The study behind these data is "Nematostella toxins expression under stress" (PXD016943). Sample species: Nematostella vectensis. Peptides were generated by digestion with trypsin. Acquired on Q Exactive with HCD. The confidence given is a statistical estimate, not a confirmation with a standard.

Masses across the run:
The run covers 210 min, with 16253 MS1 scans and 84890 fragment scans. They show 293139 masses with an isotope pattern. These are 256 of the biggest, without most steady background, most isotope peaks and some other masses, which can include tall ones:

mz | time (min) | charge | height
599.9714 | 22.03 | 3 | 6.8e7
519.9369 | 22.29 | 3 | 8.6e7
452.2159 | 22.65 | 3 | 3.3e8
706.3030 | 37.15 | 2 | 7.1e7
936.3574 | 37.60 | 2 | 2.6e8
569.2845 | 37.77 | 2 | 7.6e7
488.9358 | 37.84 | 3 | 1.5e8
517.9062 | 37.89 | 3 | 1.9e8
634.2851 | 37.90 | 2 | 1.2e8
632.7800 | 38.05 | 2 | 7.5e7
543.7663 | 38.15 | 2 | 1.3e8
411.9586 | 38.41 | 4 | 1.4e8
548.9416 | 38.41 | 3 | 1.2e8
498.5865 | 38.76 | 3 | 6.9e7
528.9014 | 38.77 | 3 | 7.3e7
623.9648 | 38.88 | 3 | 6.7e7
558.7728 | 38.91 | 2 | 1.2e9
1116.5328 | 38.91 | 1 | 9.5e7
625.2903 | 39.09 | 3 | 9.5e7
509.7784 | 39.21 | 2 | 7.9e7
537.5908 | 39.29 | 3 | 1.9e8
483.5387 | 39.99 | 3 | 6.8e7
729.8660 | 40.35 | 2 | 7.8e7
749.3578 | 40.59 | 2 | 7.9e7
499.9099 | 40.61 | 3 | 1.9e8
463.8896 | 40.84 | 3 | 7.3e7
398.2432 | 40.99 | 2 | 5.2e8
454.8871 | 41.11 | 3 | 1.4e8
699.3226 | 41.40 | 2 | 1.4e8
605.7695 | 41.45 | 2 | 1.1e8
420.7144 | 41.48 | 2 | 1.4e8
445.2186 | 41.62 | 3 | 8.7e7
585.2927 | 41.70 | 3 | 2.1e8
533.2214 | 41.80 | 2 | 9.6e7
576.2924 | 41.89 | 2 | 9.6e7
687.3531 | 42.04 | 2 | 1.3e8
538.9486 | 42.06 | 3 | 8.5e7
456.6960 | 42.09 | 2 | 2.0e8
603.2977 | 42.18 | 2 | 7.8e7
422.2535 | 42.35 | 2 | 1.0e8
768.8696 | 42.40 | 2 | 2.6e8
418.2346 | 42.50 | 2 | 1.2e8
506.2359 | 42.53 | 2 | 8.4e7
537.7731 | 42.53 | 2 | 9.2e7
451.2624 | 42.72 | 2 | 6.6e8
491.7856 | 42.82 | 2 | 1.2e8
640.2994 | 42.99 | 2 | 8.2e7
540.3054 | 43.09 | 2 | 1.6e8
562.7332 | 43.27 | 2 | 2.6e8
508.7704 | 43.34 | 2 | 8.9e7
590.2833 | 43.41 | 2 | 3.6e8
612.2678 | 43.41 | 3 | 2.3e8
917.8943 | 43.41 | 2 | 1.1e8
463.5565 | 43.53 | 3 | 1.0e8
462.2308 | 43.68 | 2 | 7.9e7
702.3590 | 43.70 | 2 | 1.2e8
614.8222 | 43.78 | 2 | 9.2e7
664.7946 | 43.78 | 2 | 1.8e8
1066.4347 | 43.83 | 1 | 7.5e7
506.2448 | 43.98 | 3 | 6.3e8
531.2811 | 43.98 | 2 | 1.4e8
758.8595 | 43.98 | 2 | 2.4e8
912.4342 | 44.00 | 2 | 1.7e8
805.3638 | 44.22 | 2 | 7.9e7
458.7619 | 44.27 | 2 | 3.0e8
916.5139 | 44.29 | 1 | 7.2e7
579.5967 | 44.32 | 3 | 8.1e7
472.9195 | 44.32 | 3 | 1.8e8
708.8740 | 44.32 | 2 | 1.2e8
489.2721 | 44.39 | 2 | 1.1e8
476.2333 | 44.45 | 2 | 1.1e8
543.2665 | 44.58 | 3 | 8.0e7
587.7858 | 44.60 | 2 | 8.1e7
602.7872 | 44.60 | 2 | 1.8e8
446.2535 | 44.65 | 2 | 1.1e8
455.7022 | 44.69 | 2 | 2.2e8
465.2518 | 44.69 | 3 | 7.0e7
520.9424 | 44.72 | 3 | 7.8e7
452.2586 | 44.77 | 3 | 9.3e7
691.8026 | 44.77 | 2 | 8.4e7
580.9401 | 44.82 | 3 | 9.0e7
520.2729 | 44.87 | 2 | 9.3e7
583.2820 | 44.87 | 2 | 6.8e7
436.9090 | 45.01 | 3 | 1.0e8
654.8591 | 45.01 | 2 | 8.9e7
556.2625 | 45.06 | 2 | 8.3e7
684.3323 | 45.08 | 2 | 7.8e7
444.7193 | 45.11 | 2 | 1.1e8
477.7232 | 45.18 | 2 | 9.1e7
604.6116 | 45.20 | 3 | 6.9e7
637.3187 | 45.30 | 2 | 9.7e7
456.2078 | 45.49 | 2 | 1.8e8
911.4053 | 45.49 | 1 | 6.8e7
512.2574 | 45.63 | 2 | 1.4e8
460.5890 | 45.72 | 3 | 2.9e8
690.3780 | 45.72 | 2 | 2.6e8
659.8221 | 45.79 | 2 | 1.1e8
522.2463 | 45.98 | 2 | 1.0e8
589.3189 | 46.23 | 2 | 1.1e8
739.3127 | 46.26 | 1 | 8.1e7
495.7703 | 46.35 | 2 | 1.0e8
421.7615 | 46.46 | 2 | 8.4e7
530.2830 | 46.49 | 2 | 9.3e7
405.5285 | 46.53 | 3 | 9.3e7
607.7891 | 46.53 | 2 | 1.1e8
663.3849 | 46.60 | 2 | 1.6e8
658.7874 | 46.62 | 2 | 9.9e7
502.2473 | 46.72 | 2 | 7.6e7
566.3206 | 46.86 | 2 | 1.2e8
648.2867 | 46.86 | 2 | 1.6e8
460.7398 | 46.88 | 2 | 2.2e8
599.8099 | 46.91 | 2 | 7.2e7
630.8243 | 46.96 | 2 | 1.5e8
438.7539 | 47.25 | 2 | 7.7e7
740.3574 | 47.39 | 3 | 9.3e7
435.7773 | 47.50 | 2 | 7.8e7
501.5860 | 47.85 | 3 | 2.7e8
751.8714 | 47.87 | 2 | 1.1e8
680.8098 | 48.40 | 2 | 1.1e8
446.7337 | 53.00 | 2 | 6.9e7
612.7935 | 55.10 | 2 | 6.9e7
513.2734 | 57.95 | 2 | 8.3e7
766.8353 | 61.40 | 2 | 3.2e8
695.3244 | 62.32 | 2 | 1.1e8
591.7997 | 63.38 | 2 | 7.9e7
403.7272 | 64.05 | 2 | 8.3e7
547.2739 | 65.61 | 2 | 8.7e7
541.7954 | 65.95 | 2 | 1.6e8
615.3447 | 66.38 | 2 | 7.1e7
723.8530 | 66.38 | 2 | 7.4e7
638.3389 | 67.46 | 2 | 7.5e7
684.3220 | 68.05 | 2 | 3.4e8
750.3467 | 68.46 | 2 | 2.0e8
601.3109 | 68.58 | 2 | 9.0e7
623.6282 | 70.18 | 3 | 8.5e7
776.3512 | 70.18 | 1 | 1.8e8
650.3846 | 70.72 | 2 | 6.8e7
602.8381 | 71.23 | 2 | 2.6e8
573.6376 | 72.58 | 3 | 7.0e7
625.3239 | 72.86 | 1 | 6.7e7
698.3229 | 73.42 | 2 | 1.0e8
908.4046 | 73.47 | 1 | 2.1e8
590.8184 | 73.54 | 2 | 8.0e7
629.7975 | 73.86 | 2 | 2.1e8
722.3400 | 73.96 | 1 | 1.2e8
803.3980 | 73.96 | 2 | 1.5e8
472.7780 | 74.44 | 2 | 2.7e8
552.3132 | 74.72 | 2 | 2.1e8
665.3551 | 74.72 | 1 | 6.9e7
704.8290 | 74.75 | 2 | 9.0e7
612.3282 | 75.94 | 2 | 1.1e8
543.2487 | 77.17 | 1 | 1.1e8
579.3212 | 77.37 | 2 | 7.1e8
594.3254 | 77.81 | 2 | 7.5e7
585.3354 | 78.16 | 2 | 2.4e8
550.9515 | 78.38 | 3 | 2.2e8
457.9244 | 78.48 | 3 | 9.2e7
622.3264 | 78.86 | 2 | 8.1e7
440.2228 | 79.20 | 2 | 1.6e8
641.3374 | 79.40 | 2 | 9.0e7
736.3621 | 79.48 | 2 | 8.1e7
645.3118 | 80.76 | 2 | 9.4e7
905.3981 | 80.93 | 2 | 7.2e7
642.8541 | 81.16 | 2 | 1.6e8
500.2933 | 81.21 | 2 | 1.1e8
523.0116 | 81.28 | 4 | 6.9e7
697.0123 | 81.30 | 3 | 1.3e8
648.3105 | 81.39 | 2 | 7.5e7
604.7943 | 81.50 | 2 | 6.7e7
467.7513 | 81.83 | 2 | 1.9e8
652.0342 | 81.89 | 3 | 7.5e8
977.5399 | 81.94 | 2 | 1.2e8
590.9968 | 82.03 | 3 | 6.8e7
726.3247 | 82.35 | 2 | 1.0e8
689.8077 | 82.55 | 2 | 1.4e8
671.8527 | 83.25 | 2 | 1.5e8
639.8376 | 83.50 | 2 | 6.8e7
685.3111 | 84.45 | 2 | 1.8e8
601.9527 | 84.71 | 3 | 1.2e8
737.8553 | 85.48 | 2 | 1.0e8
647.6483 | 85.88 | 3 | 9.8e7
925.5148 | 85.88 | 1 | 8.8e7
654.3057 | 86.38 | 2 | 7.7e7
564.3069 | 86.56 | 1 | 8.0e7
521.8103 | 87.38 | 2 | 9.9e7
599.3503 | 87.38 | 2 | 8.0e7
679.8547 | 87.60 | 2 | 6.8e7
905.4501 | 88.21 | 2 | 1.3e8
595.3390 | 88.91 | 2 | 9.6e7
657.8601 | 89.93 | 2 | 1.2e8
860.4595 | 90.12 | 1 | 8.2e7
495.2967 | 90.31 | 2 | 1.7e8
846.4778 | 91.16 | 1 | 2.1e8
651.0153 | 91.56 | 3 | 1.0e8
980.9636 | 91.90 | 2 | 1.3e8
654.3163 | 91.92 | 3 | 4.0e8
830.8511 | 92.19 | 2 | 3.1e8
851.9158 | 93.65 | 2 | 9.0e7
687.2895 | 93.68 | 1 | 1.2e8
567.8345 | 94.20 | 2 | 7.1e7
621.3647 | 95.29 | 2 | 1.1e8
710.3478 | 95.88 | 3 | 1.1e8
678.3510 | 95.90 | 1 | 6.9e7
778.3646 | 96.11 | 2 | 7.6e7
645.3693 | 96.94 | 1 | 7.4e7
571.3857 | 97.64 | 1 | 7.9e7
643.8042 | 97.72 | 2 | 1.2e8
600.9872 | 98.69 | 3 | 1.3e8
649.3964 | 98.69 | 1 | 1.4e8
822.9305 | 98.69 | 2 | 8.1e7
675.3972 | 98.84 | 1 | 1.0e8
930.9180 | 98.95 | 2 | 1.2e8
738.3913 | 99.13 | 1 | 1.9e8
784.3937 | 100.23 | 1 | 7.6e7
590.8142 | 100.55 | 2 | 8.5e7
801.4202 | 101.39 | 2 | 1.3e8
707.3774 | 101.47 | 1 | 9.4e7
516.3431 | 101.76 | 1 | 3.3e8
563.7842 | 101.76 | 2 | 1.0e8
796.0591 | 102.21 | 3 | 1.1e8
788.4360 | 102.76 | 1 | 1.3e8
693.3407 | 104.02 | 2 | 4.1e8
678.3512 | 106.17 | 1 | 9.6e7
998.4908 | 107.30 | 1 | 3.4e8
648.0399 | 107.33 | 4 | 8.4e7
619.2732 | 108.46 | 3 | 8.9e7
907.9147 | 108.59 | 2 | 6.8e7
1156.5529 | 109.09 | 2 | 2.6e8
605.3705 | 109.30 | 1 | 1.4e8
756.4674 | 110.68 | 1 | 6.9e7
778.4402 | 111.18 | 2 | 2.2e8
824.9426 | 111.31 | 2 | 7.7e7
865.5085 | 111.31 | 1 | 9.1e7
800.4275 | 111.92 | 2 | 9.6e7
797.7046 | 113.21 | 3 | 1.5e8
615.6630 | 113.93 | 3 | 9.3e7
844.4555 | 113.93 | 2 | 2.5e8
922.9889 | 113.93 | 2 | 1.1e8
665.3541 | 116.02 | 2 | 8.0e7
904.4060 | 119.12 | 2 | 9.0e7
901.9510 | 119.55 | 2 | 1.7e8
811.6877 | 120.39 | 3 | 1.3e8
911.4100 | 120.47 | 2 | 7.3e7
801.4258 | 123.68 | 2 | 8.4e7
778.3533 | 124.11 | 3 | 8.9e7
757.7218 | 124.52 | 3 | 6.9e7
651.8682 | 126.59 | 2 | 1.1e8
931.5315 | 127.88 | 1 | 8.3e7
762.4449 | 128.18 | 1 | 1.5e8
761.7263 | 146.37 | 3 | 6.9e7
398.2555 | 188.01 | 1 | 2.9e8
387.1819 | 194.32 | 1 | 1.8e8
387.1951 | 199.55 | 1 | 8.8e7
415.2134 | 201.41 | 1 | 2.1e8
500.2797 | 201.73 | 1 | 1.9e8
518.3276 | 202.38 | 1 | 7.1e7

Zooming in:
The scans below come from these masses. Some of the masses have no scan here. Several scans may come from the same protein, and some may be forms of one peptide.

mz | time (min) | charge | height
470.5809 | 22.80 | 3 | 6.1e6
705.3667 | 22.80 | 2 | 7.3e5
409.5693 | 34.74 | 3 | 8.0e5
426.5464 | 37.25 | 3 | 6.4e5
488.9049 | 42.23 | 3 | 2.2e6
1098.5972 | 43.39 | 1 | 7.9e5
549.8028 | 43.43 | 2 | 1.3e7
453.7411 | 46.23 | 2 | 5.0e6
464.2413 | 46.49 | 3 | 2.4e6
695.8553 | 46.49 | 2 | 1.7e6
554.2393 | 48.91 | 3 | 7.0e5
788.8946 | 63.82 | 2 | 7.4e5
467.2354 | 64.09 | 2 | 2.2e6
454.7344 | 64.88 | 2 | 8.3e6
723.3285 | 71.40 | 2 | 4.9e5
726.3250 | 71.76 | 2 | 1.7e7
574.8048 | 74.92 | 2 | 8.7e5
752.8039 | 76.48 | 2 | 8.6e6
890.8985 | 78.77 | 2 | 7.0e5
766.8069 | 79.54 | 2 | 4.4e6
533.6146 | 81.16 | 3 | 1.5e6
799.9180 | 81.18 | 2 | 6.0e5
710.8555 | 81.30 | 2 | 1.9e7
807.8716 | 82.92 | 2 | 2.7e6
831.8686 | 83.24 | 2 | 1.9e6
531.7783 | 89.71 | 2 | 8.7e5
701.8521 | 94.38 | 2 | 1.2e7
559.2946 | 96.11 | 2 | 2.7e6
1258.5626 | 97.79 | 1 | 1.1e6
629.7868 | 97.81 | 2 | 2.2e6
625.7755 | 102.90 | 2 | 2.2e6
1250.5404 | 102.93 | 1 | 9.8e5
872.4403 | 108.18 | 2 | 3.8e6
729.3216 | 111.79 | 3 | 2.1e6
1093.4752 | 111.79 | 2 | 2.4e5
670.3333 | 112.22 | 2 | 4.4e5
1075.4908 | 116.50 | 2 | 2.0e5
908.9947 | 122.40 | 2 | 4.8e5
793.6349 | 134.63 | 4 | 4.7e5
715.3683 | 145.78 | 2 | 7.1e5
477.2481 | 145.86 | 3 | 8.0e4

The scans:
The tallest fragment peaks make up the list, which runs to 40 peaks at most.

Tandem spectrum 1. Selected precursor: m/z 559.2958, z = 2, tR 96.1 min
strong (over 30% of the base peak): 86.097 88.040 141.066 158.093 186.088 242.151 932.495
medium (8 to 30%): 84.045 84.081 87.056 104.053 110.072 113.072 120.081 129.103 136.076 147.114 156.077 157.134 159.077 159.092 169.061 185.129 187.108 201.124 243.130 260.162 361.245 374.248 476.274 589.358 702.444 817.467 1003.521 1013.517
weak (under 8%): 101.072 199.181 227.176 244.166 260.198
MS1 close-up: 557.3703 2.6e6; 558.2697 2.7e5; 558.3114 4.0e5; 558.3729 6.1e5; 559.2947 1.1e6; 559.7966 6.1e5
Candidates, best first:
  NADDLLDTLK: very high, 99%
Source protein: NADH dehydrogenase [ubiquinone] flavoprotein 2, mitochondrial (NEMVEDRAFT_v1g90754, A7RRK0)
Identified fragments:
y1 147.114
y2 260.198
y3 361.245
y4 476.274
y5 589.358
y6 702.444
y7 817.467
y8 932.495
y9 1003.521
b2 186.088
y1-18 129.103
b2-17 169.061
a1 87.056
a2 158.093
internal LL-28 199.181
internal LL 227.176
Imm-K-17 84.081
Imm-L/I 86.097
Imm-D 88.040

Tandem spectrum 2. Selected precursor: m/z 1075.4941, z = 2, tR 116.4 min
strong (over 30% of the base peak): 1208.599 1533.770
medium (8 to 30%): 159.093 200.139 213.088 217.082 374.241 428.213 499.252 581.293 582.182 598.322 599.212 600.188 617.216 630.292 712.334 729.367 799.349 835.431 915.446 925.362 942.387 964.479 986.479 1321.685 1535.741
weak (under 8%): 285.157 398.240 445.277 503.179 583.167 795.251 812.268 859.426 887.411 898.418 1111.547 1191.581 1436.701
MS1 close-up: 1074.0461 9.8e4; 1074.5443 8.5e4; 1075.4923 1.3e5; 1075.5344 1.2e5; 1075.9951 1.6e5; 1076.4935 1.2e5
Candidates, best first:
  DTDGNNPDLPFEFNEANLK: very high, 99%
Source protein: NADH dehydrogenase [ubiquinone] flavoprotein 2, mitochondrial (NEMVEDRAFT_v1g90754, A7RRK0)
Identified fragments:
y3 374.241
y4 445.277
y7 835.431
y8 964.479
y9 1111.547
y10 1208.599
y11 1321.685
y12 1436.701
y13 1533.770
b2 217.082
b5 503.179
b6 617.216
b9 942.387
y10-17 1191.581
b6-18 599.212
b6-17 600.188
b8-17 812.268
b9-17 925.362
internal PD 213.088
internal EANL 428.213

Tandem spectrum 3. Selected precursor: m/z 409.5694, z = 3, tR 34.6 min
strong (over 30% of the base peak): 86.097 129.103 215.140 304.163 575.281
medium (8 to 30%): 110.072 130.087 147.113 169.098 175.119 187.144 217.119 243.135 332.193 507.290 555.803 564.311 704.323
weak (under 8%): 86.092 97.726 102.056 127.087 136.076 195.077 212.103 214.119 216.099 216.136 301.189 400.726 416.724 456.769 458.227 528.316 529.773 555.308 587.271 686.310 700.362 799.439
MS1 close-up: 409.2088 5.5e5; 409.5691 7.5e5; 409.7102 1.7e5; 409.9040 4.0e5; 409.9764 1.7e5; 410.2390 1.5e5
Candidates, best first:
  VNTLVRPDGQK: very high, 99%
Source protein: Large ribosomal subunit protein uL23 N-terminal domain-containing protein (NEMVEDRAFT_v1g160446, A7RM97)
Identified fragments:
y1 147.113
y3 332.193
y6 700.362
y7 799.439
y8^2 456.769
y9^2 507.290
y10^2 564.311
b2 214.119
y1-18 129.103
y1-17 130.087
y10-18^2 555.308
y10-17^2 555.803
Imm-L/I 86.097

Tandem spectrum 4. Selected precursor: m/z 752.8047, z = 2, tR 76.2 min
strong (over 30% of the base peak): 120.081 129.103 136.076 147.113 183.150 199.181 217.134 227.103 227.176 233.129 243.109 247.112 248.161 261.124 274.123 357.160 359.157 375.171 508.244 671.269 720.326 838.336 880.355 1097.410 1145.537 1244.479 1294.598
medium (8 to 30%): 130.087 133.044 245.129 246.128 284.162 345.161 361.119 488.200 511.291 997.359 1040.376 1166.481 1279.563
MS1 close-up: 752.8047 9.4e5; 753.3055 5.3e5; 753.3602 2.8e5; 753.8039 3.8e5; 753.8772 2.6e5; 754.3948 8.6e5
Candidates, best first:
  YPFGC(cam)C(cam)PDMETK: very high, 99%
Source protein: ShKT domain-containing protein (NEMVEDRAFT_v1g241766, A7RZH9)
Identified fragments:
y1 147.113
y2 248.161
y4 508.244
y6 720.326
y7 880.355
y9 1097.410
y10 1244.479
y11^2 671.269
b2 261.124
b8 997.359
y1-18 129.103
y1-17 130.087
a2 233.129
internal PF-28 217.134
internal PF 245.129
Imm-F 120.081
Imm-C(cam) 133.044
Imm-Y 136.076

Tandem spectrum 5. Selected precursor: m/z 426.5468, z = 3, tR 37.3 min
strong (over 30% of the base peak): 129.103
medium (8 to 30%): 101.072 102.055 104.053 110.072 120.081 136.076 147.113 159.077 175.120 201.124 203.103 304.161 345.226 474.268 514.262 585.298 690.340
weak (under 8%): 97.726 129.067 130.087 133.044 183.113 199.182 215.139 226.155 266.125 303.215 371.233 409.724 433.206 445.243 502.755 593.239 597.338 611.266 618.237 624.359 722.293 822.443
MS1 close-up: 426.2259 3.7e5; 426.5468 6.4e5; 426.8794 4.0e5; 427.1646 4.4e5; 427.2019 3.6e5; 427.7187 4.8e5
Candidates, best first:
  KLELSNC(cam)EER: high, 90%
Source protein: Ubiquinol-cytochrome C reductase hinge domain-containing protein (NEMVEDRAFT_v1g243558, A7S8G0)
Identified fragments:
y1 175.120
y2 304.161
y3 433.206
y4 593.239
b3 371.233
Imm-E 102.055
Imm-C(cam) 133.044

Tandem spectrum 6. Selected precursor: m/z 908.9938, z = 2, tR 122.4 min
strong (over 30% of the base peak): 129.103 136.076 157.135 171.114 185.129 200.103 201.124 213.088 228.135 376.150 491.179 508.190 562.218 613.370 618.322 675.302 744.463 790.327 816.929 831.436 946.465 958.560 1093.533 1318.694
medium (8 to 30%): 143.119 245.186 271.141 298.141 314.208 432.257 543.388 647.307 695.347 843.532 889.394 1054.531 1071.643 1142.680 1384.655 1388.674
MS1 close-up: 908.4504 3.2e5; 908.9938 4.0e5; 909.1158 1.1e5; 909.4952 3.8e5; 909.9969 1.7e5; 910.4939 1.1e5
Candidates, best first:
  LAPDYDALDVSNKIGII: very high, 99%
Source protein: Large ribosomal subunit protein uL23 N-terminal domain-containing protein (NEMVEDRAFT_v1g160446, A7RM97)
Identified fragments:
y2 245.186
y5 543.388
y7 744.463
y8 843.532
y9 958.560
y10 1071.643
y11 1142.680
y15^2 816.929
b2 185.129
b6 675.302
a2 157.135
a6 647.307
internal PDY 376.150
internal PDYD 491.179
internal PDYDA 562.218
Imm-Y 136.076
Further peaks fit a co-eluting peptide: AQALDRDGNLVDDFVFDGGVGEIGSR, 3+, precursor 908.11. Ions: b2 200.103, b3 271.141, y4 432.257, y6 618.322, y9 831.436, y10 946.465, b10 1054.531, y11 1093.533

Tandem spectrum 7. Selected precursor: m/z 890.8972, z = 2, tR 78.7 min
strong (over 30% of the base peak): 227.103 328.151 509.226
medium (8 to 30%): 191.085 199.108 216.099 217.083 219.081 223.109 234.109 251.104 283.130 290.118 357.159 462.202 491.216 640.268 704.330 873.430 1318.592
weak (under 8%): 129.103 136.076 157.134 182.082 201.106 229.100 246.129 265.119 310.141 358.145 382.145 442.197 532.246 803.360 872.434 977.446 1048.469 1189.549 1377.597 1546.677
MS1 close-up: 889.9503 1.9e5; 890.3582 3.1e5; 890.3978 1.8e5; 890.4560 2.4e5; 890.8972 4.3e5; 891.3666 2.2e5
Candidates, best first:
  SMAIEEAAKEEEPMQS isolated at M+1: very high, 99%
Source protein: mitogen-activated protein kinase (NEMVEDRAFT_v1g180219, A7RNM4)
Identified fragments:
y2 234.109
y4 462.202
y9 1048.469
y12 1377.597
b2 219.081
b3 290.118
b5 532.246
b8 803.360
b11 1189.549
b12 1318.592
b14 1546.677
y2-18 216.099
y2-17 217.083
a2 191.085
internal PMQ 357.159
internal EPM 358.145

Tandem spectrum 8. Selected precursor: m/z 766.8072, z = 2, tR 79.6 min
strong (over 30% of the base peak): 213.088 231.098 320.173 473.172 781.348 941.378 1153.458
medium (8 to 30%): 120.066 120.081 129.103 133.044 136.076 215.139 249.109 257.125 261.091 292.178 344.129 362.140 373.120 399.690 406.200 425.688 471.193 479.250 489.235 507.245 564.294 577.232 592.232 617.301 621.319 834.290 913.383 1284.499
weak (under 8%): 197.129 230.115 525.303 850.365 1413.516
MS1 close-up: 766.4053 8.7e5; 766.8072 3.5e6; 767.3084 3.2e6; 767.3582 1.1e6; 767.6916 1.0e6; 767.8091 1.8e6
Candidates, best first:
  RYPFGC(cam)C(cam)PDMET: very high, 99%
Source protein: ShKT domain-containing protein (NEMVEDRAFT_v1g241766, A7RZH9)
Identified fragments:
y1 120.066
y2 249.109
y5 592.232
b2 320.173
b4 564.294
b5 621.319
b6 781.348
b7 941.378
b7^2 471.193
b9 1153.458
b9^2 577.232
b10 1284.499
y2-18 231.098
y3-18 362.140
a2 292.178
a7 913.383
internal PD 213.088
internal ME 261.091
internal PDM 344.129
internal C(cam)PD 373.120
internal PDME 473.172
Imm-F 120.081
Imm-C(cam) 133.044
Imm-Y 136.076

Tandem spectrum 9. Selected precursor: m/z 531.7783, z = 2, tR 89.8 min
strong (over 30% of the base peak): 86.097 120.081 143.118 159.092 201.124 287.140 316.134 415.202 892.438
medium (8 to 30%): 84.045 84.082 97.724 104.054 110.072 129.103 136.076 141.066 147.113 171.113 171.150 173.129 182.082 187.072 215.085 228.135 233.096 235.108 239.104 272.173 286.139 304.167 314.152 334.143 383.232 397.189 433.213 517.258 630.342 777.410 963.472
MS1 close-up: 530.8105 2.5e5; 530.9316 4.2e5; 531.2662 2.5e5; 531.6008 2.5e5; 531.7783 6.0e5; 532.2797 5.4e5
Candidates, best first:
  VADFLNMPR: very high, 99%
Source protein: NADH dehydrogenase [ubiquinone] flavoprotein 2, mitochondrial (NEMVEDRAFT_v1g90754, A7RRK0)
Identified fragments:
y2 272.173
y4 517.258
y5 630.342
y6 777.410
y7 892.438
y8 963.472
b2 171.113
b3 286.139
b4 433.213
b4-18 415.202
a2 143.118
internal AD 187.072
internal LN 228.135
internal ADF 334.143
Imm-L/I 86.097
Imm-M 104.054
Imm-F 120.081

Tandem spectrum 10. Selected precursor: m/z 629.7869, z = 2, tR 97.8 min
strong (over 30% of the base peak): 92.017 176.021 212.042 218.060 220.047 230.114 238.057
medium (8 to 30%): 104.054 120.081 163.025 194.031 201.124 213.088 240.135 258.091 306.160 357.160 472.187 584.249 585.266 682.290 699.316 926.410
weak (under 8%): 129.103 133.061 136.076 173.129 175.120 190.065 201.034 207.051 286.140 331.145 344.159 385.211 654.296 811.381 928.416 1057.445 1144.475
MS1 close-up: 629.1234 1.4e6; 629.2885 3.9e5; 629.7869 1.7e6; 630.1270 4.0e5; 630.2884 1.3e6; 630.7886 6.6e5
Candidates, best first:
  GC(cam)LPC(cam)VDLNPN: very high, 99%
Source protein: ShKT domain-containing protein (NEMVEDRAFT_v1g241766, A7RZH9)
Identified fragments:
y1 133.061
y2 230.114
y3 344.159
y8 928.416
b2 218.060
b3 331.145
y2-17 213.088
a2 190.065
internal PC(cam)V 357.160
internal PC(cam)VD 472.187
internal PC(cam)VDLN 699.316

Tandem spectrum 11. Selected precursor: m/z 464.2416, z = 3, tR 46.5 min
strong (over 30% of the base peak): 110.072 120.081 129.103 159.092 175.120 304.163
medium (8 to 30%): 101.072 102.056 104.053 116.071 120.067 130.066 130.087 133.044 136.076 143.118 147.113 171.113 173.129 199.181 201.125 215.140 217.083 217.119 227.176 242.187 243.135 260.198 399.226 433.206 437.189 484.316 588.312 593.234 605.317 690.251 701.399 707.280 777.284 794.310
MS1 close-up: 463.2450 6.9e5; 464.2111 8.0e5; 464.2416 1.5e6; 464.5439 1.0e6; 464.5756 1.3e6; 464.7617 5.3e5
Against scan 5, this peptide measures about 113.08 Da heavier. The peaks in common include scan 5's y1, y2, y3 and y4. Shifted by that mass: scan 5's b3 to 484.316 (b4 here).
Candidates, best first:
  LKLELSNC(cam)EER: very high, 99%
Source protein: Ubiquinol-cytochrome C reductase hinge domain-containing protein (NEMVEDRAFT_v1g243558, A7S8G0)
Identified fragments:
y1 175.120
y2 304.163
y3 433.206
y4 593.234
y5 707.280
y6 794.310
b2 242.187
b4 484.316
y5-17 690.251
y6-17 777.284
Imm-E 102.056
Imm-C(cam) 133.044

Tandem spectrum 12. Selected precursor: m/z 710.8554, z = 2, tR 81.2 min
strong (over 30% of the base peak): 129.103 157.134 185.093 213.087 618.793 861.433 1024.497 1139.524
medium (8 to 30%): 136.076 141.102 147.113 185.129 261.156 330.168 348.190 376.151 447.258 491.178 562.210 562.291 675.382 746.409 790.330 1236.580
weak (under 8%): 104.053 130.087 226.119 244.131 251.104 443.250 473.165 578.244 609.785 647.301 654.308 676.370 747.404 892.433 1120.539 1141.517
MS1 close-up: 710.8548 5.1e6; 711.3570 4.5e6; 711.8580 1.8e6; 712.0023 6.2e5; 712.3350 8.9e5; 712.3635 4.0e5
Relative to scan 6, this peptide measures about 396.28 Da lighter. Recurring here: that scan's b2. Shifted by that mass: that scan's y5 to 147.113 (y1 here), y7 to 348.190 (y3 here), y8 to 447.258 (y4 here), y9 to 562.291 (y5 here), y11 to 746.409 (y7 here).
Candidates, best first:
  LAPDYDALDVSNK: very high, 99%
Source protein: Large ribosomal subunit protein uL23 N-terminal domain-containing protein (NEMVEDRAFT_v1g160446, A7RM97)
Identified fragments:
y1 147.113
y2 261.156
y3 348.190
y4 447.258
y5 562.291
y7 746.409
y8 861.433
y9 1024.497
y10 1139.524
y11 1236.580
y11^2 618.793
y12^2 654.308
b2 185.129
y1-18 129.103
y1-17 130.087
y2-17 244.131
y11-18^2 609.785
a2 157.134
internal PD-28 185.093
internal PD 213.087
internal PDY 376.151
internal PDYD 491.178
Imm-Y 136.076

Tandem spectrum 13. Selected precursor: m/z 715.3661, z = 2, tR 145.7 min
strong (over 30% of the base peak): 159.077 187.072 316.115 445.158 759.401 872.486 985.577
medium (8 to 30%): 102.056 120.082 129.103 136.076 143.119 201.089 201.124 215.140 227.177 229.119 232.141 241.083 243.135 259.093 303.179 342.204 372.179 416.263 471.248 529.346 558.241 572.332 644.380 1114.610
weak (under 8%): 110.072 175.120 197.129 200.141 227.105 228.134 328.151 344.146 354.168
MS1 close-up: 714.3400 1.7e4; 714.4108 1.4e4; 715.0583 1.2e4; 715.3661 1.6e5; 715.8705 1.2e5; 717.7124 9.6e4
Candidates, best first:
  DAEEIIDDLIAGR: very high, 99%
Source protein: NADH dehydrogenase [ubiquinone] flavoprotein 2, mitochondrial (NEMVEDRAFT_v1g90754, A7RRK0)
Identified fragments:
y1 175.120
y2 232.141
y3 303.179
y4 416.263
y5 529.346
y6 644.380
y7 759.401
y8 872.486
y9 985.577
y10 1114.610
b2 187.072
b3 316.115
b4 445.158
b5 558.241
a2 159.077
internal AE 201.089
internal ID-28 201.124
internal EI-28 215.140
internal II 227.177
internal ID 229.119
internal EE-18 241.083
internal EI 243.135
internal EE 259.093
internal IID 342.204
internal IDD 344.146
internal EEI-18 354.168
internal EEI 372.179
internal EIID 471.248
Imm-E 102.056

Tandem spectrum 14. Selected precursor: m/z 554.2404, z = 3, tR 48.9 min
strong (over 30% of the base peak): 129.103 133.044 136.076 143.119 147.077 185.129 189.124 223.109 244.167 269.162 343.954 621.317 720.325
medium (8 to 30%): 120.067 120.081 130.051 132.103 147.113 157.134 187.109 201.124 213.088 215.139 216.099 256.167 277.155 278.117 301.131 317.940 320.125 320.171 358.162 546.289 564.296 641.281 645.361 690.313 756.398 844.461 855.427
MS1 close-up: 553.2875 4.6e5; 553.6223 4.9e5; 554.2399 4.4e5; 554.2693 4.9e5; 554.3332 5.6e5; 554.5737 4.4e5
Relative to scan 8, this peptide measures about 128.10 Da heavier. Shared peaks include that scan's b2, b4 and b5. Moved by the same mass: scan 8's y5 to 720.325 (y6 here).
Candidates, best first:
  RYPFGC(cam)C(cam)PDMETK: high, 90%
Source protein: ShKT domain-containing protein (NEMVEDRAFT_v1g241766, A7RZH9)
Identified fragments:
y1 147.113
y6 720.325
b2 320.171
b4 564.296
b5 621.317
y1-18 129.103
b4-18 546.289
Imm-F 120.081
Imm-C(cam) 133.044
Imm-Y 136.076

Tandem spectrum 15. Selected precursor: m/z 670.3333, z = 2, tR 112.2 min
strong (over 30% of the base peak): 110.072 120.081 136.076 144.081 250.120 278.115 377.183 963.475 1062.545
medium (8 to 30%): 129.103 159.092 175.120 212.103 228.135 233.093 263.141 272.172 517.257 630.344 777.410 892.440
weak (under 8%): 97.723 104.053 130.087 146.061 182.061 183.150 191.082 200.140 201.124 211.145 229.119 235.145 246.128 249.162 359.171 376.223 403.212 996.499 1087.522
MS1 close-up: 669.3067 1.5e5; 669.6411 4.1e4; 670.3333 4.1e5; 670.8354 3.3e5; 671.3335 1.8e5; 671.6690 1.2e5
Compared with scan 9, this peptide measures about 277.11 Da heavier. The peaks in common include that scan's y2, y4, y5, y6, y7 and y8.
Candidates, best first:
  NYVADFLNMPR: very high, 99%
Source protein: NADH dehydrogenase [ubiquinone] flavoprotein 2, mitochondrial (NEMVEDRAFT_v1g90754, A7RRK0)
Identified fragments:
y1 175.120
y2 272.172
y3 403.212
y4 517.257
y5 630.344
y6 777.410
y7 892.440
y8 963.475
y9 1062.545
b2 278.115
b3 377.183
b3-18 359.171
a2 250.120
internal LN-28 200.140
internal LN 228.135
internal YV-28 235.145
internal YV 263.141
Imm-M 104.053
Imm-F 120.081
Imm-Y 136.076

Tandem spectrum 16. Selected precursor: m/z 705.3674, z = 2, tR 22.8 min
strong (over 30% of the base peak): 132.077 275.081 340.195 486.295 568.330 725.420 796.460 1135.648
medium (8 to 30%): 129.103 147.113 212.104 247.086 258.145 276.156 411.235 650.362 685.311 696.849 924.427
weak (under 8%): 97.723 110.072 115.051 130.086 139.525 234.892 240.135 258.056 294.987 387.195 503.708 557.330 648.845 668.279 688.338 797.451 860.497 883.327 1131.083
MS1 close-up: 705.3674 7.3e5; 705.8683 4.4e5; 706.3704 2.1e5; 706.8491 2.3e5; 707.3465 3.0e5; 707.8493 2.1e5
Candidates, best first:
  NC(cam)PNKAPAAPLEK: very high, 99%
Source protein: ShKT domain-containing protein (NEMVEDRAFT_v1g241766, A7RZH9)
Identified fragments:
y1 147.113
y2 276.156
y4 486.295
y5 557.330
y7 725.420
y8 796.460
y11 1135.648
y11^2 568.330
b2 275.081
b6 685.311
y1-18 129.103
y1-17 130.086
y2-18 258.145
b2-17 258.056
b6-17 668.279
a2 247.086
p-17^2 696.849
internal PN 212.104
internal APA 240.135
internal PNK 340.195
internal PNKA 411.235

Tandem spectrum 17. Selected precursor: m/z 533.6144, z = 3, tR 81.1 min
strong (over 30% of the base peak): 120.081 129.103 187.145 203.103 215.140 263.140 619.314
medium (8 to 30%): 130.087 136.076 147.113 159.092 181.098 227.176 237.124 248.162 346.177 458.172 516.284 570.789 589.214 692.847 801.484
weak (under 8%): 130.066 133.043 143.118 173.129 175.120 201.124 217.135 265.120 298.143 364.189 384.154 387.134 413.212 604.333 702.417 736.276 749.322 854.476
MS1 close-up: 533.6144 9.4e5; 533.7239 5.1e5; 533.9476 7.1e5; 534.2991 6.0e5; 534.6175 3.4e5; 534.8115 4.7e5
Candidates, best first:
  TLFPGNDHIDQLTK: very high, 99%
Source protein: mitogen-activated protein kinase (NEMVEDRAFT_v1g180219, A7RNM4)
Identified fragments:
y1 147.113
y2 248.162
y5 604.333
y7 854.476
y10^2 570.789
y11^2 619.314
y11^3 413.212
y12^2 692.847
b2 215.140
b5 516.284
y1-18 129.103
y1-17 130.087
a2 187.145
internal PGND 384.154
Imm-F 120.081

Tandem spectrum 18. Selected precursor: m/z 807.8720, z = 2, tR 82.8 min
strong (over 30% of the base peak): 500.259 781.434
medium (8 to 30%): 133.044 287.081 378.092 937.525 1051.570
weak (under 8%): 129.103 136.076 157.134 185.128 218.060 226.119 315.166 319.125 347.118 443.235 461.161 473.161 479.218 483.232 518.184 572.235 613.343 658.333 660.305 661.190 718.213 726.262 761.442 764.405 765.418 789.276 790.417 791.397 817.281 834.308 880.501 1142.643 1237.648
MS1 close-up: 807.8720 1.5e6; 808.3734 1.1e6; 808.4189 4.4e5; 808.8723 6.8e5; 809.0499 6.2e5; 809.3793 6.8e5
Candidates, best first:
  GC(cam)C(cam)WNGVPAIGPNGR: very high, 99%
Source protein: ShKT domain-containing protein (NEMVEDRAFT_v1g241766, A7RZH9)
Identified fragments:
y4 443.235
y5 500.259
y6 613.343
y8 781.434
y9 880.501
y10 937.525
y11 1051.570
y12 1237.648
b2 218.060
b3 378.092
b7 834.308
y5-17 483.232
y8-17 764.405
b5-17 661.190
b6-17 718.213
b7-17 817.281
internal AI-28 157.134
internal AI 185.128
internal C(cam)W-28 319.125
internal C(cam)W 347.118
internal C(cam)WN 461.161
internal C(cam)WNG 518.184
Imm-C(cam) 133.044

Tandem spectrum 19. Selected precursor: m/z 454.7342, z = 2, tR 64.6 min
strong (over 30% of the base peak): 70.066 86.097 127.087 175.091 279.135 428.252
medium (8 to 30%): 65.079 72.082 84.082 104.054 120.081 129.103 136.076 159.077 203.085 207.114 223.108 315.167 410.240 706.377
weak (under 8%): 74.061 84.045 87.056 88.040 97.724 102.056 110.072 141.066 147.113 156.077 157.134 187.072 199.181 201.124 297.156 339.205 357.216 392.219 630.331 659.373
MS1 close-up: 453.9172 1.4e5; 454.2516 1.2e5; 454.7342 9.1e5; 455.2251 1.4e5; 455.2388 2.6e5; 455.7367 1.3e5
Candidates, best first: unidentified

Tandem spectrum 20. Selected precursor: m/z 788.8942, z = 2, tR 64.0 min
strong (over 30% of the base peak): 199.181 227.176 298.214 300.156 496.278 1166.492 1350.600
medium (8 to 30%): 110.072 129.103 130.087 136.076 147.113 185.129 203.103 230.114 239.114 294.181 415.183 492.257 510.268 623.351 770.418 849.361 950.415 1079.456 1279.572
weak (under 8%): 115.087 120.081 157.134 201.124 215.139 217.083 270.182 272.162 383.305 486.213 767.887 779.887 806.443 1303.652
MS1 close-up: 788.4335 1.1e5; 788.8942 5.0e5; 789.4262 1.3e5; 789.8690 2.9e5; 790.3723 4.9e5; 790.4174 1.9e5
Candidates, best first:
  LIALSETGDESANEK: very high, 99%
Source protein: ATP-binding cassette sub-family F member 1 (NEMVEDRAFT_v1g172449, A7SNE4)
Identified fragments:
y1 147.113
y8 849.361
y9 950.415
y10 1079.456
y11 1166.492
y12 1279.572
y13 1350.600
b2 227.176
b3 298.214
y1-18 129.103
y1-17 130.087
a2 199.181
p-18^2 779.887
internal IA-28 157.134
internal IA 185.129
internal LS 201.124
internal SE 217.083
internal ALS 272.162

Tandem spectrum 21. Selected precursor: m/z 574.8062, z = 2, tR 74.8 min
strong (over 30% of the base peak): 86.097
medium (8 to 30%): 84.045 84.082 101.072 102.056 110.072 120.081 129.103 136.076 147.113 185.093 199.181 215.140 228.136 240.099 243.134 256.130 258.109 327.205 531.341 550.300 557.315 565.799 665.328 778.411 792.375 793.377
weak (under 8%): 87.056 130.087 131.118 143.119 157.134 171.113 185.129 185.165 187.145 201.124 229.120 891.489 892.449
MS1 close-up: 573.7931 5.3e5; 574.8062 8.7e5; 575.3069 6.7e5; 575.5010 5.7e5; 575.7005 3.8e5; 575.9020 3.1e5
Candidates, best first:
  QEILDFQQK: very high, 99%
Source protein: mitogen-activated protein kinase (NEMVEDRAFT_v1g180219, A7RNM4)
Identified fragments:
y1 147.113
y4 550.300
y5 665.328
y6 778.411
y7 891.489
b2 258.109
y1-18 129.103
y1-17 130.087
b2-18 240.099
a1 101.072
p-18^2 565.799
internal LD-28 201.124
internal EI-28 215.140
internal LD 229.120
internal EI 243.134
Imm-E-18 84.045
Imm-K-17 84.082
Imm-L/I 86.097
Imm-E 102.056
Imm-F 120.081

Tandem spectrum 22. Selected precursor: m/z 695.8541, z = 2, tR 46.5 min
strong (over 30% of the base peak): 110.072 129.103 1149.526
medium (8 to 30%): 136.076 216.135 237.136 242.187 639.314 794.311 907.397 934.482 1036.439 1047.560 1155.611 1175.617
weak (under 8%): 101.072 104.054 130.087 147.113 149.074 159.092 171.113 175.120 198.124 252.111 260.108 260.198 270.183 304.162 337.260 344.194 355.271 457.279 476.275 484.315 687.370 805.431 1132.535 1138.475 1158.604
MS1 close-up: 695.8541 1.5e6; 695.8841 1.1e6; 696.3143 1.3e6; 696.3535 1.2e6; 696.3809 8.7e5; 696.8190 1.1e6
Same neutral mass as scan 11, at another charge and at about the same time. Shared peaks include scan 11's b2, b4, y1, y2 and y6.
Candidates, best first:
  LKLELSNC(cam)EER: high, 90%
Source protein: Ubiquinol-cytochrome C reductase hinge domain-containing protein (NEMVEDRAFT_v1g243558, A7S8G0)
Identified fragments:
y1 175.120
y2 304.162
y6 794.311
y7 907.397
y8 1036.439
y9 1149.526
y10^2 639.314
b2 242.187
b3 355.271
b4 484.315
b3-18 337.260

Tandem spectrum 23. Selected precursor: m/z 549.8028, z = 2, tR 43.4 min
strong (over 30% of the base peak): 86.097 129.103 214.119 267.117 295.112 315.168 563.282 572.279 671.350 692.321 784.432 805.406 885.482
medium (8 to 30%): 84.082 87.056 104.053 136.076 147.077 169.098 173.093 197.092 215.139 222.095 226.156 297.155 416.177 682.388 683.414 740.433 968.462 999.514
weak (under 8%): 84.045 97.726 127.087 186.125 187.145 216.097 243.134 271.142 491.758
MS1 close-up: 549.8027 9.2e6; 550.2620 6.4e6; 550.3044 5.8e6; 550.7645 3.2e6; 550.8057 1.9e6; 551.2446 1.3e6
Against scan 3, this peptide measures about 128.10 Da lighter. Recurring here: scan 3's b2. Moved by the same mass: scan 3's y6 to 572.279 (y5 here), y7 to 671.350 (y6 here).
Candidates, best first:
  VNTLVRPDGQ: very high, 99%
Source protein: Large ribosomal subunit protein uL23 N-terminal domain-containing protein (NEMVEDRAFT_v1g160446, A7RM97)
Identified fragments:
y1 147.077
y4 416.177
y5 572.279
y6 671.350
y7 784.432
y8 885.482
y9 999.514
b2 214.119
b3 315.168
b6 683.414
y9-17^2 491.758
b2-17 197.092
b3-18 297.155
a2 186.125
internal TL-28 187.145
internal TL 215.139
internal NT 216.097
Imm-Q-17 84.045
Imm-L/I 86.097
Imm-N 87.056

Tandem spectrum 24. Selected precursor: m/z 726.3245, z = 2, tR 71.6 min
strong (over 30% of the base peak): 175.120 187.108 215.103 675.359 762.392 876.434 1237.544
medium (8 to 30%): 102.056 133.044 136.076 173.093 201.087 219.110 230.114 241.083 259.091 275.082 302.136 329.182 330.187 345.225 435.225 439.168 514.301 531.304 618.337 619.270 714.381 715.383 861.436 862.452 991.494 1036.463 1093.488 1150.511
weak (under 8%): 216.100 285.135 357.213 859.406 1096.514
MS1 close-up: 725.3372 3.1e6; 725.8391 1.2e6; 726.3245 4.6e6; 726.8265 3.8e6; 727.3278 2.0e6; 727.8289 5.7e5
Candidates, best first:
  DVSGGC(cam)NSGSWGIR: very high, 99%
Source protein: ShKT domain-containing protein (NEMVEDRAFT_v1g241766, A7RZH9)
Identified fragments:
y1 175.120
y3 345.225
y4 531.304
y5 618.337
y6 675.359
y7 762.392
y8 876.434
y9 1036.463
y10 1093.488
y11 1150.511
y12 1237.544
y12^2 619.270
b2 215.103
b3 302.136
y8-17 859.406
a2 187.108
internal C(cam)N 275.082
Imm-C(cam) 133.044

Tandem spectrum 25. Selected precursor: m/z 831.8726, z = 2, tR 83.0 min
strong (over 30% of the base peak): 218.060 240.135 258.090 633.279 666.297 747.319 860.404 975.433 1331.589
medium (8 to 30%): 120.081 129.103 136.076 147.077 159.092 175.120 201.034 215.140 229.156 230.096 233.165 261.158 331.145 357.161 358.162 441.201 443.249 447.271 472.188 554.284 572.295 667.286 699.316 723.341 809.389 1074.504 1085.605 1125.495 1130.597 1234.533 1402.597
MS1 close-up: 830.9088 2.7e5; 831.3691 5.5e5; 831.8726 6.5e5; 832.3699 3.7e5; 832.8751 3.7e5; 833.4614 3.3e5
Candidates, best first:
  GC(cam)LPC(cam)VDLNPNSC(cam)R isolated at M+1: very high, 99%
Source protein: ShKT domain-containing protein (NEMVEDRAFT_v1g241766, A7RZH9)
Identified fragments:
y1 175.120
y5 633.279
y6 747.319
y7 860.404
y8 975.433
y9 1074.504
y10 1234.533
y11 1331.589
y11^2 666.297
b2 218.060
b3 331.145
internal PC(cam)-28 230.096
internal PC(cam) 258.090
internal PC(cam)V 357.161
internal PC(cam)VD 472.188
internal PC(cam)VDLN 699.316

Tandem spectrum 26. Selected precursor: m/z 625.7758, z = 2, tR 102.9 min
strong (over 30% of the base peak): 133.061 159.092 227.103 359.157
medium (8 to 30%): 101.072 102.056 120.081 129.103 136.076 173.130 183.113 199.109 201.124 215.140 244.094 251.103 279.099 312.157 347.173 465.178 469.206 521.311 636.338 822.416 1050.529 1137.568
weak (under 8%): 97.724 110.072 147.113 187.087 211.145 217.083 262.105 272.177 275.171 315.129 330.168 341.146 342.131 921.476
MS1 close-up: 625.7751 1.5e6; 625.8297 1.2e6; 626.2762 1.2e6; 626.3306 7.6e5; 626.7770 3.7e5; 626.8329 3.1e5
Candidates, best first:
  DYWIGEQPEN: very high, 99%
Source protein: ShKT domain-containing protein (NEMVEDRAFT_v1g241766, A7RZH9)
Identified fragments:
y1 133.061
y2 262.105
y3 359.157
b2 279.099
b3 465.178
y2-18 244.094
y3-18 341.146
y3-17 342.131
y4-18 469.206
a2 251.103
internal PE-28 199.109
internal PE 227.103
internal GEQ 315.129
Imm-Q 101.072
Imm-E 102.056
Imm-Y 136.076
Imm-W 159.092

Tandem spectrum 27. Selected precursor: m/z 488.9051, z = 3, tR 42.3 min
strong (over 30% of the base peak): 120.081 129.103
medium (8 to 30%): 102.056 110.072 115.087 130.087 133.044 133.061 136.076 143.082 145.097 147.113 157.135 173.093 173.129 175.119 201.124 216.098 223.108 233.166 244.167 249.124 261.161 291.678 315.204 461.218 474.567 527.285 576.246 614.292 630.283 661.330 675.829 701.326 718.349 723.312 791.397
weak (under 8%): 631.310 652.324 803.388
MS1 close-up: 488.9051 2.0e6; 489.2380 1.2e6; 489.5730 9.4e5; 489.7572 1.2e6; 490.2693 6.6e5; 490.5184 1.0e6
Candidates, best first:
  (carb)-AVREDKFDC(cam)GPK: high, 85%
  other: very low, 15%
Source protein: ShKT domain-containing protein (NEMVEDRAFT_v1g241766, A7RZH9)
Identified fragments:
y1 147.113
y2 244.167
y4 461.218
y5 576.246
y6 723.312
y11^2 675.829
b5 614.292
y1-18 129.103
y1-17 130.087
Imm-E 102.056
Imm-F 120.081
Imm-C(cam) 133.044

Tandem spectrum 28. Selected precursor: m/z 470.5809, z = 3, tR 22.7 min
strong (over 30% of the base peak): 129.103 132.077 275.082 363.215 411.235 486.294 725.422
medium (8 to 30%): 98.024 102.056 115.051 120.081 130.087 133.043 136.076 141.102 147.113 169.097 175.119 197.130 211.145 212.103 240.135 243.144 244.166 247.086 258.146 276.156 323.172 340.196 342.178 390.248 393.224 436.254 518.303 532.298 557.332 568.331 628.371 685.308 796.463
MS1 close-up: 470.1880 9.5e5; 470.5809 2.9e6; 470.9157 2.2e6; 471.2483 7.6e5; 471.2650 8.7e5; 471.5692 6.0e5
The same neutral mass as scan 16, in a different charge state and at about the same time. Shared peaks include scan 16's b6, y1, y2, y4, y5, y7, y8 and y11^2.
Candidates, best first:
  NC(cam)PNKAPAAPLEK: very high, 99%
Source protein: ShKT domain-containing protein (NEMVEDRAFT_v1g241766, A7RZH9)
Identified fragments:
y1 147.113
y2 276.156
y4 486.294
y5 557.332
y6 628.371
y7 725.422
y7^2 363.215
y8 796.463
y11^2 568.331
b2 275.082
b6 685.308
y1-18 129.103
y1-17 130.087
y2-18 258.146
a2 247.086
internal AP-28 141.102
internal AP 169.097
internal PL 211.145
internal PN 212.103
internal APA 240.135
internal NK 243.144
internal PNKA 411.235
Imm-E 102.056
Imm-C(cam) 133.043

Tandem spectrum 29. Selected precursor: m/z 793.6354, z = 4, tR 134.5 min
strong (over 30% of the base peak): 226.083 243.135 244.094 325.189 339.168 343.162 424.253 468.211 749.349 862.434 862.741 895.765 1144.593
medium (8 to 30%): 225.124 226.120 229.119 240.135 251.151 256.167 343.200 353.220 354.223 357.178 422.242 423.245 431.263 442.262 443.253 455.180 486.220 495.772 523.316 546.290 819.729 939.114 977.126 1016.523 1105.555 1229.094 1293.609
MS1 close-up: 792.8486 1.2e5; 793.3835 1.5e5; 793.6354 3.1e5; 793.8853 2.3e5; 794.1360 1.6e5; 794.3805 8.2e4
Candidates, best first:
  EINEVEGDFDDYRQEILDKLGEEMVGK isolated at M+1: high, 90%
Source protein: ATP-binding cassette sub-family F member 1 (NEMVEDRAFT_v1g172449, A7SNE4)
Identified fragments:
y7 749.349
y8 862.434
y9^2 495.772
y10 1105.555
y21^2 1229.094
y21^3 819.729
y22^2 1293.609
y22^3 862.741
y23^3 895.765
b2 243.135
b3 357.178
b4 486.220
b2-18 225.124
b3-18 339.168
b4-18 468.211
internal NE-18 226.083
internal EV 229.119
internal NE 244.094
internal NEV 343.162

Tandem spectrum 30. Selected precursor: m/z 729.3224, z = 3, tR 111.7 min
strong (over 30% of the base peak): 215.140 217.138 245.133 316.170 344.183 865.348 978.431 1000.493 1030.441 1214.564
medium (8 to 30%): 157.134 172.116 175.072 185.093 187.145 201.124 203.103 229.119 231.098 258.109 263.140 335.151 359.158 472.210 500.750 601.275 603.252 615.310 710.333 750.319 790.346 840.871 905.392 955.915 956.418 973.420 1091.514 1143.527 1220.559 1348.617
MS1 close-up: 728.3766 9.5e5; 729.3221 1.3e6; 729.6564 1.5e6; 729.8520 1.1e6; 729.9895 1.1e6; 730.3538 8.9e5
Candidates, best first:
  SSTTETC(cam)AQELLDFMHC(cam)R: very high, 99%
Source protein: Ubiquinol-cytochrome C reductase hinge domain-containing protein (NEMVEDRAFT_v1g243558, A7S8G0)
Identified fragments:
y2 335.151
y3 472.210
y4 603.252
y5 750.319
y6 865.348
y7 978.431
y8 1091.514
y9 1220.559
y10 1348.617
y11^2 710.333
y12^2 790.346
y13^2 840.871
y14^2 905.392
y15^2 955.915
b2 175.072
b3-18 258.109
b4-18 359.158
y15^2 isotope 956.418

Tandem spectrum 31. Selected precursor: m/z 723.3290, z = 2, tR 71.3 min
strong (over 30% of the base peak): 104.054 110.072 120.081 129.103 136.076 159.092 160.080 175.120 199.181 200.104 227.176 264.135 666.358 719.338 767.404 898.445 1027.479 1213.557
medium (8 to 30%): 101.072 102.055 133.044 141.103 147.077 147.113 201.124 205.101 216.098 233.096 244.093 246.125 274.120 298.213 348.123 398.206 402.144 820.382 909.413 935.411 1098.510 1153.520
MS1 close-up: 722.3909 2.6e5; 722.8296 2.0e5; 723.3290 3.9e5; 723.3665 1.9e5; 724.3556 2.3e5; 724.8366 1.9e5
Candidates, best first:
  MTDAEMTGYVATR: very high, 99%
Source protein: mitogen-activated protein kinase (NEMVEDRAFT_v1g180219, A7RNM4)
Identified fragments:
y1 175.120
y6 666.358
y7 767.404
y8 898.445
y9 1027.479
y10 1098.510
y11 1213.557
b2 233.096
b3 348.123
a2 205.101
Imm-E 102.055
Imm-M 104.054
Imm-Y 136.076

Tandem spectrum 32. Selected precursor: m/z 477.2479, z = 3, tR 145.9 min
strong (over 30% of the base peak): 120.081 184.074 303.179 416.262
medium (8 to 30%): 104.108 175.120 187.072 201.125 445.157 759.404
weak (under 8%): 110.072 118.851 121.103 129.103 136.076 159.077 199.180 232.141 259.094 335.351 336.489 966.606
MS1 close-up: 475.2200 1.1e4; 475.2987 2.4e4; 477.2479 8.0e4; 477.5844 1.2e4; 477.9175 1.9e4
Same neutral mass as scan 13, in a different charge state and at about the same time. Recurring here: scan 13's b2, b4, y1, y2, y3, y4 and y7.
Candidates, best first:
  DAEEIIDDLIAGR: very high, 99%
Source protein: NADH dehydrogenase [ubiquinone] flavoprotein 2, mitochondrial (NEMVEDRAFT_v1g90754, A7RRK0)
Identified fragments:
y1 175.120
y2 232.141
y3 303.179
y4 416.262
y7 759.404
b2 187.072
b4 445.157
a2 159.077

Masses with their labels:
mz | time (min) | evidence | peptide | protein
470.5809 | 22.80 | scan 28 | NC(cam)PNKAPAAPLEK | ShKT domain-containing protein (A7RZH9)
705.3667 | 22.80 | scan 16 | NC(cam)PNKAPAAPLEK | ShKT domain-containing protein (A7RZH9)
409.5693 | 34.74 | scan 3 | VNTLVRPDGQK | Large ribosomal subunit protein uL23 N-terminal domain-containing protein (A7RM97)
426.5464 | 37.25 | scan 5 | KLELSNC(cam)EER | Ubiquinol-cytochrome C reductase hinge domain-containing protein (A7S8G0)
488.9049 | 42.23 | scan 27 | (carb)-AVREDKFDC(cam)GPK | ShKT domain-containing protein (A7RZH9)
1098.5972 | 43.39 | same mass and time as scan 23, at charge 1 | VNTLVRPDGQ | Large ribosomal subunit protein uL23 N-terminal domain-containing protein (A7RM97)
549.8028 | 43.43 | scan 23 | VNTLVRPDGQ | Large ribosomal subunit protein uL23 N-terminal domain-containing protein (A7RM97)
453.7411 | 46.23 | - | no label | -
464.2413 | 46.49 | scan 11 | LKLELSNC(cam)EER | Ubiquinol-cytochrome C reductase hinge domain-containing protein (A7S8G0)
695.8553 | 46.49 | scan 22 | LKLELSNC(cam)EER | Ubiquinol-cytochrome C reductase hinge domain-containing protein (A7S8G0)
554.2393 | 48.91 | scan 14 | RYPFGC(cam)C(cam)PDMETK | ShKT domain-containing protein (A7RZH9)
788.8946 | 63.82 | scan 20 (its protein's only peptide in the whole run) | LIALSETGDESANEK | ATP-binding cassette sub-family F member 1 (A7SNE4) (rests on one peptide)
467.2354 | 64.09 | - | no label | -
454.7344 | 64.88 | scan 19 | no label | -
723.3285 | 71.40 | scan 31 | MTDAEMTGYVATR | mitogen-activated protein kinase (A7RNM4)
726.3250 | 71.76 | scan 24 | DVSGGC(cam)NSGSWGIR | ShKT domain-containing protein (A7RZH9)
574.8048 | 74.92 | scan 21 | QEILDFQQK | mitogen-activated protein kinase (A7RNM4)
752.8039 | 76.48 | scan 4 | YPFGC(cam)C(cam)PDMETK | ShKT domain-containing protein (A7RZH9)
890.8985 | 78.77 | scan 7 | SMAIEEAAKEEEPMQS isolated at M+1 | mitogen-activated protein kinase (A7RNM4)
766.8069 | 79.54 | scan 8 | RYPFGC(cam)C(cam)PDMET | ShKT domain-containing protein (A7RZH9)
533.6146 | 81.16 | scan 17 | TLFPGNDHIDQLTK | mitogen-activated protein kinase (A7RNM4)
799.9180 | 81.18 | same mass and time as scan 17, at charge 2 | TLFPGNDHIDQLTK | mitogen-activated protein kinase (A7RNM4)
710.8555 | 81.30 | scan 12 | LAPDYDALDVSNK | Large ribosomal subunit protein uL23 N-terminal domain-containing protein (A7RM97)
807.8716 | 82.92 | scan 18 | GC(cam)C(cam)WNGVPAIGPNGR | ShKT domain-containing protein (A7RZH9)
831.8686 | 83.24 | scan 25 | GC(cam)LPC(cam)VDLNPNSC(cam)R isolated at M+1 | ShKT domain-containing protein (A7RZH9)
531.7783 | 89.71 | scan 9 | VADFLNMPR | NADH dehydrogenase [ubiquinone] flavoprotein 2, mitochondrial (A7RRK0)
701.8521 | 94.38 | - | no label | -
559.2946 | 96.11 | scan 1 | NADDLLDTLK | NADH dehydrogenase [ubiquinone] flavoprotein 2, mitochondrial (A7RRK0)
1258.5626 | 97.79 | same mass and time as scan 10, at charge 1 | GC(cam)LPC(cam)VDLNPN | ShKT domain-containing protein (A7RZH9)
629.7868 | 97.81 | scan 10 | GC(cam)LPC(cam)VDLNPN | ShKT domain-containing protein (A7RZH9)
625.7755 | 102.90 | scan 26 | DYWIGEQPEN | ShKT domain-containing protein (A7RZH9)
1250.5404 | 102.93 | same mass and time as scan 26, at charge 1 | DYWIGEQPEN | ShKT domain-containing protein (A7RZH9)
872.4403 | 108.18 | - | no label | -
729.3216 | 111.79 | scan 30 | SSTTETC(cam)AQELLDFMHC(cam)R | Ubiquinol-cytochrome C reductase hinge domain-containing protein (A7S8G0)
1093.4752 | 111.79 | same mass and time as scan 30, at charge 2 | SSTTETC(cam)AQELLDFMHC(cam)R | Ubiquinol-cytochrome C reductase hinge domain-containing protein (A7S8G0)
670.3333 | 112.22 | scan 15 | NYVADFLNMPR | NADH dehydrogenase [ubiquinone] flavoprotein 2, mitochondrial (A7RRK0)
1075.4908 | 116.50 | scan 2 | DTDGNNPDLPFEFNEANLK | NADH dehydrogenase [ubiquinone] flavoprotein 2, mitochondrial (A7RRK0)
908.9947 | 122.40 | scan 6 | LAPDYDALDVSNKIGII | Large ribosomal subunit protein uL23 N-terminal domain-containing protein (A7RM97)
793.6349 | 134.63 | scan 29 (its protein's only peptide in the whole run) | EINEVEGDFDDYRQEILDKLGEEMVGK isolated at M+1 | ATP-binding cassette sub-family F member 1 (A7SNE4) (rests on one peptide)
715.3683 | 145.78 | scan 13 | DAEEIIDDLIAGR | NADH dehydrogenase [ubiquinone] flavoprotein 2, mitochondrial (A7RRK0)
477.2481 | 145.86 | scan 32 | DAEEIIDDLIAGR | NADH dehydrogenase [ubiquinone] flavoprotein 2, mitochondrial (A7RRK0)

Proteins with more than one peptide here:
- Scans 1, 2, 9, 13, 15 and 32: 5 peptides of NADH dehydrogenase [ubiquinone] flavoprotein 2, mitochondrial (NEMVEDRAFT_v1g90754, A7RRK0). These scans cover residues 19-37, 76-86, 121-130 and 177-189 of its 202 residues.
- Scans 3, 6, 12 and 23: 4 peptides of Large ribosomal subunit protein uL23 N-terminal domain-containing protein (NEMVEDRAFT_v1g160446, A7RM97). These scans cover residues 122-132 and 138-154 of its 154 residues.
- Scans 4, 8, 10, 14, 16, 18, 24, 25, 26, 27 and 28: 10 peptides of ShKT domain-containing protein (NEMVEDRAFT_v1g241766, A7RZH9). These scans cover residues 36-45, 87-111, 144-156, 167-195 and 199-212 of its 232 residues.
- Scans 5, 11, 22 and 30: 3 peptides of Ubiquinol-cytochrome C reductase hinge domain-containing protein (NEMVEDRAFT_v1g243558, A7S8G0). These scans cover residues 59-69 and 74-91 of its 104 residues.
- Scans 7, 17, 21 and 31: 4 peptides of mitogen-activated protein kinase (NEMVEDRAFT_v1g180219, A7RNM4). These scans cover residues 181-193, 228-241, 350-358 and 360-375 of its 375 residues.
- Scans 20 and 29: 2 peptides of ATP-binding cassette sub-family F member 1 (NEMVEDRAFT_v1g172449, A7SNE4). These scans cover residues 119-133 and 540-566 of its 569 residues.